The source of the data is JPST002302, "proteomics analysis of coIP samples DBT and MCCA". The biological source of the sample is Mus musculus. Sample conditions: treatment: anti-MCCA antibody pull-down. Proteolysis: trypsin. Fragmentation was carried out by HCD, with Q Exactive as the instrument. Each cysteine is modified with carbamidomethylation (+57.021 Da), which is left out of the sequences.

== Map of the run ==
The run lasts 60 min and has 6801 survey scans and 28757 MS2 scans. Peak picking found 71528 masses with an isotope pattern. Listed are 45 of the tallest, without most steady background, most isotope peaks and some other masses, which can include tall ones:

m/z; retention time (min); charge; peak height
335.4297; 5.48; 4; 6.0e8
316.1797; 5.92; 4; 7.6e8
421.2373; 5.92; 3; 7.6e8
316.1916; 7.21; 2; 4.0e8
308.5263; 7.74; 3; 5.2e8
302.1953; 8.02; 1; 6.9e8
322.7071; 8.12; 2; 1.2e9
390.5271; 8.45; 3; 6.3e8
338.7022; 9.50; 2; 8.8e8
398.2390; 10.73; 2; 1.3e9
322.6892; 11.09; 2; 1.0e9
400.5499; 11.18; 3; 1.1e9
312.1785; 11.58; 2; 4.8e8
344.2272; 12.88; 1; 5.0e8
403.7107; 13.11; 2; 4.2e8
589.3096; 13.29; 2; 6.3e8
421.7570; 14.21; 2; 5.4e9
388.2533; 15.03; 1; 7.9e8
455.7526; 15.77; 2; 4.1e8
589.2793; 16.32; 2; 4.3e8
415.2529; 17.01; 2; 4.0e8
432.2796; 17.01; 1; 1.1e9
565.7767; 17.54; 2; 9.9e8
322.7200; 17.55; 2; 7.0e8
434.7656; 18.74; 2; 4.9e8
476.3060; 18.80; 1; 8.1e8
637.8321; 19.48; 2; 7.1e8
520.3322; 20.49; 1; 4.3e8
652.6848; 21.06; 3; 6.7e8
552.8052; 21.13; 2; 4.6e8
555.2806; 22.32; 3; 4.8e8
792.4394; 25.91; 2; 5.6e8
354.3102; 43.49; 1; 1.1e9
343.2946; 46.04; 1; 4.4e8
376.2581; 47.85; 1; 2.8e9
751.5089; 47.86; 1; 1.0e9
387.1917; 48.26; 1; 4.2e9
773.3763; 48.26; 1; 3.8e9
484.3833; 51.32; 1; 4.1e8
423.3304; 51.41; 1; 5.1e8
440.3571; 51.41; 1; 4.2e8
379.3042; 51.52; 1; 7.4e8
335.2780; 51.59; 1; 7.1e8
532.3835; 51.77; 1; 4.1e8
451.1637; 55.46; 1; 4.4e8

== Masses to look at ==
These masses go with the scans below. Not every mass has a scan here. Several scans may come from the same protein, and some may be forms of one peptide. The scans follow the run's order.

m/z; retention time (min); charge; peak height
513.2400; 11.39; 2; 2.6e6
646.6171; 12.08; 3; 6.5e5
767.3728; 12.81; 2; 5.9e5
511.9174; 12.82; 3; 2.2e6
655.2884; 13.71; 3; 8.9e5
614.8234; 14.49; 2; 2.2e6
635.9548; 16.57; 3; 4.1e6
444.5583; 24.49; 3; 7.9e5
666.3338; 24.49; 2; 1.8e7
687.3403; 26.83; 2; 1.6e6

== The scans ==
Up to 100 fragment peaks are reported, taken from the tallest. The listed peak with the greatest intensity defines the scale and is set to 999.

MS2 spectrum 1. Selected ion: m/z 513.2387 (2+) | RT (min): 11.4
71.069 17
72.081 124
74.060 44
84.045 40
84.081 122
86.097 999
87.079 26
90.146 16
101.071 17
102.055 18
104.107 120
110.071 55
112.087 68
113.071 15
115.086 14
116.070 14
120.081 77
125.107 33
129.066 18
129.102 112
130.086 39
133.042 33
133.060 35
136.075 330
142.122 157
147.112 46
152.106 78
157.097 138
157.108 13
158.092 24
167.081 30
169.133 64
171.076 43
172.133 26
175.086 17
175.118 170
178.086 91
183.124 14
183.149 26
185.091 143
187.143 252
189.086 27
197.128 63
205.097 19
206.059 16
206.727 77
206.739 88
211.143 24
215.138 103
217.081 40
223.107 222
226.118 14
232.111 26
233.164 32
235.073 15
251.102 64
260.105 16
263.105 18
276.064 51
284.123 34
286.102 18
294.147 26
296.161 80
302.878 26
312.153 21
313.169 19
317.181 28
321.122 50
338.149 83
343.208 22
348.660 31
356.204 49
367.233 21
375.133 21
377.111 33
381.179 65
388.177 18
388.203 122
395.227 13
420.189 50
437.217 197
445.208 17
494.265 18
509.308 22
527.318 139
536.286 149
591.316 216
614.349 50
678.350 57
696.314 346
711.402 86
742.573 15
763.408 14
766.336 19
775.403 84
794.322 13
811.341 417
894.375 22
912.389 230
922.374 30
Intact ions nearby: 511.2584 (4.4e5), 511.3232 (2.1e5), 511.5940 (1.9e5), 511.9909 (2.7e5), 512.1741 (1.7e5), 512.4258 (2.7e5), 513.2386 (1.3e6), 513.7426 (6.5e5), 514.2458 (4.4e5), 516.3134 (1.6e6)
ID: LTDCVVM[+31.9898]R
Confidence: probable, 90%
Peak labels: y1 at 175.118 | y2 at 338.149 | y3 at 437.217 | y4 at 536.286 | y5 at 696.314 | y5++ at 348.660 | y6 at 811.341 | y7 at 912.389 | b2 at 215.138 | y1-H2O at 157.108 | y1-NH3 at 158.092 | y2-NH3 at 321.122 | y3-NH3 at 420.189 | y6-NH3 at 794.322 | y7-H2O at 894.375 | b2-H2O at 197.128 | b3-H2O at 312.153 | a2 at 187.143 | int TD-CO at 189.086 | int TD at 217.081 | int CV-CO at 232.111 | int CV at 260.105 | int VM[+31.9898] at 263.105 | int DC at 276.064 | int DCV at 375.133 | int TDC at 377.111 | imm V at 72.081 | imm T at 74.060 | imm L/I at 86.097 | imm R-NH3 at 112.087 | imm C(cam) at 133.042

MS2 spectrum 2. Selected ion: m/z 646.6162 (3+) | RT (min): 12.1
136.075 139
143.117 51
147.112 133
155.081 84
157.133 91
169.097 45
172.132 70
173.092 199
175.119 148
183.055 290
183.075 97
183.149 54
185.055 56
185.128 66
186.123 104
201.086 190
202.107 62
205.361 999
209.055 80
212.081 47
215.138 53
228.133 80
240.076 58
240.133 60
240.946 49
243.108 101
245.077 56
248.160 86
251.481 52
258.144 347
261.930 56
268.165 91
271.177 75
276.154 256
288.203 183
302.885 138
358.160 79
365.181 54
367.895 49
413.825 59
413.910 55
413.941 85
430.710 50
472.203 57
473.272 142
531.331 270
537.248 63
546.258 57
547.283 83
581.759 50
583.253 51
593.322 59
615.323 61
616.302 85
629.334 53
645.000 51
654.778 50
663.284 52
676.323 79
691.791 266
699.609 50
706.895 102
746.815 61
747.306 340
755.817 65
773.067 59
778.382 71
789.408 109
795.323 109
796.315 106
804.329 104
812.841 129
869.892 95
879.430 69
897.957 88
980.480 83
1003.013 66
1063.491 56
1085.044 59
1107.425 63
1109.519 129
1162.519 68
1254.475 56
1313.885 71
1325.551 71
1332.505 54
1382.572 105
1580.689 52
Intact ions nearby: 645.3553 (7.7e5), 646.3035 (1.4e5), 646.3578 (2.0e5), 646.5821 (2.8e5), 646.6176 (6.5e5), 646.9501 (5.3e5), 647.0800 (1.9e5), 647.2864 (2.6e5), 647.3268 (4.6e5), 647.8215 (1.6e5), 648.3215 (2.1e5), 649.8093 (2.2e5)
ID: EAINQGM[+31.9898]DEELERDEK
Confidence: probable, 90%
Peak labels: y1 at 147.112 | y2 at 276.154 | y4 at 547.283 | y5 at 676.323 | y6 at 789.408 | y9 at 1162.519 | y9++ at 581.759 | y10 at 1325.551 | y10++ at 663.284 | y11 at 1382.572 | y11++ at 691.791 | y12++ at 755.817 | y13++ at 812.841 | b2 at 201.086 | y2-H2O at 258.144 | y12-H2O++ at 746.815 | y12-NH3++ at 747.306 | y13-NH3++ at 804.329 | b2-H2O at 183.075 | a2 at 173.092

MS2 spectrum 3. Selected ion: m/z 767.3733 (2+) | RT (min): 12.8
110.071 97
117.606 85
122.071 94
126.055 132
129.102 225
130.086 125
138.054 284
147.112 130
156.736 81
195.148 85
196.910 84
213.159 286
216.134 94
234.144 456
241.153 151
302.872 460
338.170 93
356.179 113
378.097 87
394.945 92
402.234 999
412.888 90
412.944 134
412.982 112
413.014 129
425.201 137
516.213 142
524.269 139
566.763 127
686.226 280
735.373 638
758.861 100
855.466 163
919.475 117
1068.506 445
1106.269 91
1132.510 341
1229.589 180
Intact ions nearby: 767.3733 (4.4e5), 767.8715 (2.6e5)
ID: [+26.0157]-LTDCVVM[+15.9949]RDPASK
Confidence: probable, 85%
Peak labels: y1 at 147.112 | y2 at 234.144 | y4 at 402.234 | y8 at 919.475 | b2 at 241.153 | b3 at 356.179 | b4 at 516.213 | b9 at 1132.510 | b9++ at 566.763 | b10 at 1229.589 | y1-H2O at 129.102 | y1-NH3 at 130.086 | y2-H2O at 216.134 | y8-CH4SO at 855.466 | b3-H2O at 338.170 | b9-CH4SO at 1068.506 | a2 at 213.159 | precursor-CH4SO++ at 735.373 | precursor-NH3++ at 758.861

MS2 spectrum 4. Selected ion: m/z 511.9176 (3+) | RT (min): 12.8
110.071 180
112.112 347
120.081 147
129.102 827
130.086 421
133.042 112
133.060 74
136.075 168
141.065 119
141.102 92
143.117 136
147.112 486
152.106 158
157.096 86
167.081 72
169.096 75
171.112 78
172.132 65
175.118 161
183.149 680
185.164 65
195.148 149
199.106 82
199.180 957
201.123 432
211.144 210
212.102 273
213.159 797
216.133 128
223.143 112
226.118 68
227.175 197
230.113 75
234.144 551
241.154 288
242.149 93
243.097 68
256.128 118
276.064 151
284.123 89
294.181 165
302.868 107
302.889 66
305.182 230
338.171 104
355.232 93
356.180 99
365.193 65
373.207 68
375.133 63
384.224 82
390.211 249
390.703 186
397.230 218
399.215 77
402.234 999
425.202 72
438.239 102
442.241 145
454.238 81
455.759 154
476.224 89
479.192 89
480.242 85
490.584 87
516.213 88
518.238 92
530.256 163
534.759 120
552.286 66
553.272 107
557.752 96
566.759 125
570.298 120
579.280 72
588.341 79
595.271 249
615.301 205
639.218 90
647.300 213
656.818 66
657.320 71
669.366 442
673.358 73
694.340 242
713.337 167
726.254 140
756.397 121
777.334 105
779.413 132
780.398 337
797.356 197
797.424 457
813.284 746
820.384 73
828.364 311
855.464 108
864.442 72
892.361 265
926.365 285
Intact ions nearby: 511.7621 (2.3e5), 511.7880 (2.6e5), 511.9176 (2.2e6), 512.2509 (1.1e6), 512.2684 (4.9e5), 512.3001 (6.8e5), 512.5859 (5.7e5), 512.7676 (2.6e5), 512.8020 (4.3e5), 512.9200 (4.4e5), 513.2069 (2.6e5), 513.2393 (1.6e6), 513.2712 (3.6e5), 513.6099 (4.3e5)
Same neutral mass as scan 3, in a different charge state and at about the same time. The peaks in common include scan 3's b2, b3, b4, b9++, y1, y2 and y4.
ID: [+26.0157]-LTDCVVM[+15.9949]RDPASK
Confidence: probable, 90%
Peak labels: y1 at 147.112 | y2 at 234.144 | y3 at 305.182 | y4 at 402.234 | y6 at 673.358 | y11++ at 647.300 | b2 at 241.154 | b3 at 356.180 | b4 at 516.213 | b9++ at 566.759 | y1-H2O at 129.102 | y1-NH3 at 130.086 | y2-H2O at 216.133 | y4-H2O at 384.224 | y7-CH4SO at 756.397 | y8-CH4SO at 855.464 | y11-CH4SO++ at 615.301 | b2-H2O at 223.143 | b3-H2O at 338.171 | b9-H2O++ at 557.752 | a1 at 112.112 | a2 at 213.159 | precursor-CH4SO+++ at 490.584 | int PAS at 256.128 | int DPA at 284.123 | int DCV at 375.133 | int VM[+15.9949]RD at 518.238 | imm C(cam) at 133.042

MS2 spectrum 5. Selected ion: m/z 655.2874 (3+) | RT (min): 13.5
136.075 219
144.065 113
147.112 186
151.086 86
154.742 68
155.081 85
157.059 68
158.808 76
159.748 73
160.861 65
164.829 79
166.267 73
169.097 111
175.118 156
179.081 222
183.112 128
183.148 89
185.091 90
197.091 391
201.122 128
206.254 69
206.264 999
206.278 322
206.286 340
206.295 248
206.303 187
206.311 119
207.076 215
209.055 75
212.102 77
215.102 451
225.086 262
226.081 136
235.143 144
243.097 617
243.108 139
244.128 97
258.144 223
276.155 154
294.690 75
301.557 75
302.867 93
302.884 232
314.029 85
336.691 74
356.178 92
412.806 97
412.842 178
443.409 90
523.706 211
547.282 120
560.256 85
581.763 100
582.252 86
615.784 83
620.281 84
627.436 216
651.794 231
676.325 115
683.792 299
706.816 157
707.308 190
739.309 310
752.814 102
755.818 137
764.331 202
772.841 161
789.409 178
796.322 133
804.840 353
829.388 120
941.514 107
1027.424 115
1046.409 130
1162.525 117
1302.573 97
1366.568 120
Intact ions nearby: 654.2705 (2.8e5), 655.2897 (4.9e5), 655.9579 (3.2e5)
Relative to scan 2, the neutral mass is about 26.01 Da heavier. Recurring here: scan 2's y1, y2, y4, y5, y6, y9 and y9++.
ID: [+42.0106]-EAINQGM[+15.9949]DEELERDEK
Confidence: favoured, 80%
Peak labels: y1 at 147.112 | y2 at 276.155 | y4 at 547.282 | y5 at 676.325 | y6 at 789.409 | y9 at 1162.525 | y9++ at 581.763 | y11 at 1366.568 | y11++ at 683.792 | y13++ at 804.840 | b2 at 243.097 | b3 at 356.178 | b9 at 1046.409 | y2-H2O at 258.144 | y11-CH4SO at 1302.573 | y11-CH4SO++ at 651.794 | y12-NH3++ at 739.309 | y13-CH4SO++ at 772.841 | y13-NH3++ at 796.322 | b2-H2O at 225.086 | a1 at 144.065 | a2 at 215.102

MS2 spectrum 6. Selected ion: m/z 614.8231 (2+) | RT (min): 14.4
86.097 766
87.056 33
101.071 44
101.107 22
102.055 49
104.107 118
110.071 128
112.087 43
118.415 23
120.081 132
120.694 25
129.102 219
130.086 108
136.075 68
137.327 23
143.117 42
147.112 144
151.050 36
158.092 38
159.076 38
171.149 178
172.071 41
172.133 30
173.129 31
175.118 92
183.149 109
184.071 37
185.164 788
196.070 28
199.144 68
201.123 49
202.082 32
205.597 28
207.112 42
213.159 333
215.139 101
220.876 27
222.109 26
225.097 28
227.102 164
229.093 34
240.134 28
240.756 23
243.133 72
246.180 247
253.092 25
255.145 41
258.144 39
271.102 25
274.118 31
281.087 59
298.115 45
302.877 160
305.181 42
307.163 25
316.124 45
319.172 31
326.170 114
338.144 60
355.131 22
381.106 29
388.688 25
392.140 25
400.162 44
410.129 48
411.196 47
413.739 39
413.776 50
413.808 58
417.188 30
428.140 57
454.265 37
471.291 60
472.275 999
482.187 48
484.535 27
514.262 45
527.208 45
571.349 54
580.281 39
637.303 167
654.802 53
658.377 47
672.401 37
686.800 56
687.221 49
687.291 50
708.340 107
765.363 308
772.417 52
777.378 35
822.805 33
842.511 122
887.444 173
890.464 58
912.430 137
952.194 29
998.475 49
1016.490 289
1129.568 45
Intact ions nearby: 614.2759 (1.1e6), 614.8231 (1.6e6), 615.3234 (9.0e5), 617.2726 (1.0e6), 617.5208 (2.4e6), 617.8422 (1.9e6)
ID: VLEDNSVPQ[+0.9840]VK
Confidence: secure, 98%
Peak labels: y1 at 147.112 | y2 at 246.180 | y4 at 472.275 | y5 at 571.349 | y6 at 658.377 | y7 at 772.417 | y8 at 887.444 | y9 at 1016.490 | y10 at 1129.568 | b2 at 213.159 | y1-H2O at 129.102 | y1-NH3 at 130.086 | y4-H2O at 454.265 | y9-H2O at 998.475 | a2 at 185.164 | int NS-H2O at 184.071 | int NS at 202.082 | int LE-CO at 215.139 | int PQ[+0.9840] at 227.102 | int LE at 243.133 | int VPQ[+0.9840] at 326.170 | imm L/I at 86.097 | imm N at 87.056 | imm K at 101.107 | imm E at 102.055

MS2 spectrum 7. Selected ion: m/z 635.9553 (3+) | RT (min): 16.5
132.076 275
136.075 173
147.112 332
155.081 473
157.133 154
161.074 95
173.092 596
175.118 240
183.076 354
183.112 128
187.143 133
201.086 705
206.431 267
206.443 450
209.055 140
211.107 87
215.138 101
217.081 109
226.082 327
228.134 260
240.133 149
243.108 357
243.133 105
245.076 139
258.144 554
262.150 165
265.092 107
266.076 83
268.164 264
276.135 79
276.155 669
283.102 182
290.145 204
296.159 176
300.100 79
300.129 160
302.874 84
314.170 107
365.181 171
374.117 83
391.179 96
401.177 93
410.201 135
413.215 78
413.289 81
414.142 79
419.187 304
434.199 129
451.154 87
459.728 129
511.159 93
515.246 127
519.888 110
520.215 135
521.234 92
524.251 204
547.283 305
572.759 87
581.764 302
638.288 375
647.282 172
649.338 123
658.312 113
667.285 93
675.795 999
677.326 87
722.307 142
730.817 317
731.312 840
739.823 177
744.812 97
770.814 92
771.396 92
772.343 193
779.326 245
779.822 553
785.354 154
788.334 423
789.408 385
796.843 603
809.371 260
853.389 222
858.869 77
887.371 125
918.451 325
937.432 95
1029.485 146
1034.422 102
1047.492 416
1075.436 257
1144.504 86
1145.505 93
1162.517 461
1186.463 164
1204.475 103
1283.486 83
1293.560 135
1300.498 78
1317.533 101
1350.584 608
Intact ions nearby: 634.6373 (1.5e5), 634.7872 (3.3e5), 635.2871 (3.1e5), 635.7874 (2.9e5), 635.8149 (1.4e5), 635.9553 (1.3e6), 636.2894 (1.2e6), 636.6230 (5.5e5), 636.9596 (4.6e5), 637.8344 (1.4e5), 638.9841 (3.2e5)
Compared with scan 2, this peptide measures about 31.98 Da lighter. Shared peaks include scan 2's b2, y1, y2, y4, y6, y9 and y9++. Shifted by that mass, divided by the ion's charge: scan 2's y10 to 1293.560, y10++ to 647.282, y11 to 1350.584, y11++ to 675.795, y12++ to 739.823.
ID: EAINQGMDEELERDEK
Confidence: secure, 99%
Peak labels: y1 at 147.112 | y2 at 276.155 | y3 at 391.179 | y4 at 547.283 | y6 at 789.408 | y7 at 918.451 | y7++ at 459.728 | y8 at 1047.492 | y8++ at 524.251 | y9 at 1162.517 | y9++ at 581.764 | y10 at 1293.560 | y10++ at 647.282 | y11 at 1350.584 | y11++ at 675.795 | y12++ at 739.823 | y13++ at 796.843 | y14++ at 853.389 | b2 at 201.086 | b3 at 314.170 | y2-H2O at 258.144 | y5-H2O at 658.312 | y6-H2O at 771.396 | y8-H2O at 1029.485 | y8-H2O++ at 515.246 | y9-H2O at 1144.504 | y9-H2O++ at 572.759 | y11-NH3++ at 667.285 | y12-H2O++ at 730.817 | y12-NH3++ at 731.312 | y13-NH3++ at 788.334 | b2-H2O at 183.076 | b3-H2O at 296.159 | b4-H2O at 410.201 | a2 at 173.092 | int EL-CO at 215.138 | int DE-CO at 217.081 | int IN at 228.134 | int NQ at 243.108 | int EL at 243.133 | int DE at 245.076 | int NQG at 300.129 | int DEE at 374.117 | int ERD at 401.177 | int INQG at 413.215 | y9-H2O isotope at 1145.505

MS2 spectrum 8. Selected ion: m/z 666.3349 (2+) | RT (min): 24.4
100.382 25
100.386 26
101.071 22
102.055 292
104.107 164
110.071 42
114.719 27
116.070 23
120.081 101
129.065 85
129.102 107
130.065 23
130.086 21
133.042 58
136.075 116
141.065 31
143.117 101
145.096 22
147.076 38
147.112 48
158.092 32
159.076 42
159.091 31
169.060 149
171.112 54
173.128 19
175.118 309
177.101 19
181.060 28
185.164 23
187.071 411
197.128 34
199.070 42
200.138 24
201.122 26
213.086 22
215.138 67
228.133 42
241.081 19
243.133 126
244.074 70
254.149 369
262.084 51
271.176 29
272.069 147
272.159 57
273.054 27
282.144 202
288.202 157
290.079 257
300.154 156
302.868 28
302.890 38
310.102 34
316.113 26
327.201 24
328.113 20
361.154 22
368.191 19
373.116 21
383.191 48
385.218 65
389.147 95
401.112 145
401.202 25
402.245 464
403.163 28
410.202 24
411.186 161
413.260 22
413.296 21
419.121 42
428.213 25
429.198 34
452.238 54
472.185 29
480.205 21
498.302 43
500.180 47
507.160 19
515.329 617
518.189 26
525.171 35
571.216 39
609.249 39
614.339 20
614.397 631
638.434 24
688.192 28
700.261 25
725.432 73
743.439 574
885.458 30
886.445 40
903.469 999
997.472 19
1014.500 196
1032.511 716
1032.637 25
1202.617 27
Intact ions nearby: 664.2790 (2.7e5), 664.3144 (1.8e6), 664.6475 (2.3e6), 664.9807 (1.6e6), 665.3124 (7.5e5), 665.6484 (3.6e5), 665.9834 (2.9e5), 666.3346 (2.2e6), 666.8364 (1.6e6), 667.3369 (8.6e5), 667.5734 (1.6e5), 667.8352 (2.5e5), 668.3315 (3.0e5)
ID: EGIECEVINLR
Confidence: secure, 99%
Peak labels: y1 at 175.118 | y2 at 288.202 | y3 at 402.245 | y4 at 515.329 | y5 at 614.397 | y6 at 743.439 | y7 at 903.469 | y7++ at 452.238 | y8 at 1032.511 | y10 at 1202.617 | b2 at 187.071 | b3 at 300.154 | b4 at 429.198 | y1-NH3 at 158.092 | y2-NH3 at 271.176 | y3-NH3 at 385.218 | y4-NH3 at 498.302 | y6-H2O at 725.432 | y7-H2O at 885.458 | y7-NH3 at 886.445 | y8-H2O at 1014.500 | b2-H2O at 169.060 | b3-H2O at 282.144 | b4-H2O at 411.186 | b5-H2O at 571.216 | b6-H2O at 700.261 | a1 at 102.055 | a2 at 159.076 | a3 at 272.159 | a4 at 401.202 | int GI-CO at 143.117 | int GI at 171.112 | int IN-CO at 200.138 | int IE-CO at 215.138 | int IN at 228.133 | int IE at 243.133 | int EC-CO at 262.084 | int EC-H2O at 272.069 | int EC at 290.079 | int VIN at 327.201 | int CEV at 389.147 | int ECE-H2O at 401.112 | int IEC at 403.163 | int ECE at 419.121 | int ECEV at 518.189 | imm C(cam) at 133.042

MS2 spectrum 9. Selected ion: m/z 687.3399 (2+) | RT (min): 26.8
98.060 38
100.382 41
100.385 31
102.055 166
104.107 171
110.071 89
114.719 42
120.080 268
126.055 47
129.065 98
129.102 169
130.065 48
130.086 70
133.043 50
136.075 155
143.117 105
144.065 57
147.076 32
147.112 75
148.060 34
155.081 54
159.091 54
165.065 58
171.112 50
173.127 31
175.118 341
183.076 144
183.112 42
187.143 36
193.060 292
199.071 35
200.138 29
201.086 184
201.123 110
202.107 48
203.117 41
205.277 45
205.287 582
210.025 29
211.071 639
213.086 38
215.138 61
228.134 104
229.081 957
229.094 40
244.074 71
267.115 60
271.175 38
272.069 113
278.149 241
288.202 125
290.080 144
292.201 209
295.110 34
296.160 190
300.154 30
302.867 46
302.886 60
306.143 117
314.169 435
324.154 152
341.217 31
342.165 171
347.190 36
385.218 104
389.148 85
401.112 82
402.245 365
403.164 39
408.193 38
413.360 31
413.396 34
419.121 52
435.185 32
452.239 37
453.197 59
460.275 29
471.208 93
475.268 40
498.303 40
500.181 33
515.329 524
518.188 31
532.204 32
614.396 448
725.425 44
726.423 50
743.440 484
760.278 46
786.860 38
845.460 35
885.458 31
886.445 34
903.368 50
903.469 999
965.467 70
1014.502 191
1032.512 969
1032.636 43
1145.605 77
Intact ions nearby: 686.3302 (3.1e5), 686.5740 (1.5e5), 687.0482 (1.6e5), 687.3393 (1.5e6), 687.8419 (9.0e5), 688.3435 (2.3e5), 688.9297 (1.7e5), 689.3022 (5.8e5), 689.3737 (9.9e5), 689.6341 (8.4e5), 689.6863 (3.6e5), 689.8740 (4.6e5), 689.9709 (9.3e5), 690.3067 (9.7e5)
Against scan 8, the neutral mass is about 42.01 Da heavier. The peaks in common include scan 8's y2, y3, y4, y5, y6, y7, y7++ and y8. Moved by the same mass: scan 8's b2 to 229.081, b3 to 342.165, b4 to 471.208.
ID: [+42.0106]-EGIECEVINLR
Confidence: favoured, 80%
Peak labels: y1 at 175.118 | y2 at 288.202 | y3 at 402.245 | y4 at 515.329 | y5 at 614.396 | y6 at 743.440 | y7 at 903.469 | y7++ at 452.239 | y8 at 1032.512 | y9 at 1145.605 | b2 at 229.081 | b3 at 342.165 | b4 at 471.208 | b6 at 760.278 | y2-NH3 at 271.175 | y3-NH3 at 385.218 | y4-NH3 at 498.303 | y6-H2O at 725.425 | y7-H2O at 885.458 | y7-NH3 at 886.445 | y8-H2O at 1014.502 | b2-H2O at 211.071 | b3-H2O at 324.154 | b4-H2O at 453.197 | a1 at 144.065 | a2 at 201.086 | a3 at 314.169 | int GI-CO at 143.117 | int GI at 171.112 | int IN-CO at 200.138 | int IN at 228.134 | int EC-H2O at 272.069 | int EC at 290.080 | int GIE at 300.154 | int INL at 341.217 | int CEV at 389.148 | int ECE-H2O at 401.112 | int IEC at 403.164 | int ECE at 419.121 | int ECEV at 518.188 | int IECE at 532.204 | imm E at 102.055 | imm C(cam) at 133.043

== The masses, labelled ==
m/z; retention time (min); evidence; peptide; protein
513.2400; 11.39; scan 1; LTDCVVM[+31.9898]R; Hnrnpa2b1 (or a close relative)
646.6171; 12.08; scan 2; EAINQGM[+31.9898]DEELERDEK; Pdhb
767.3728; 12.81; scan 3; [+26.0157]-LTDCVVM[+15.9949]RDPASK; Hnrnpa2b1
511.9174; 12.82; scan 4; [+26.0157]-LTDCVVM[+15.9949]RDPASK; Hnrnpa2b1
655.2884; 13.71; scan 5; [+42.0106]-EAINQGM[+15.9949]DEELERDEK (uncertain); Pdhb, if the peptide is right
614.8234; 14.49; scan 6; VLEDNSVPQ[+0.9840]VK; Pdhb
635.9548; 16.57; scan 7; EAINQGMDEELERDEK; Pdhb
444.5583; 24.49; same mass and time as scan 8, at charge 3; EGIECEVINLR; Pdhb
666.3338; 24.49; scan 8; EGIECEVINLR; Pdhb
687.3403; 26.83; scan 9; [+42.0106]-EGIECEVINLR (uncertain); Pdhb, if the peptide is right

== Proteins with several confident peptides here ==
- Scans 1, 3 and 4: 2 peptides of Heterogeneous nuclear ribonucleoproteins A2/B1 (Hnrnpa2b1, O88569). These scans cover residues 47-59 of its 353 residues. 1 of the peptides could also come from a close relative.
- Scans 2, 6, 7 and 8: 3 peptides of Pyruvate dehydrogenase E1 component subunit beta, mitochondrial (Pdhb, Q9D051). These scans cover residues 37-52, 259-269 and 337-347 of its 359 residues. Scans 5 and 9 may belong here too.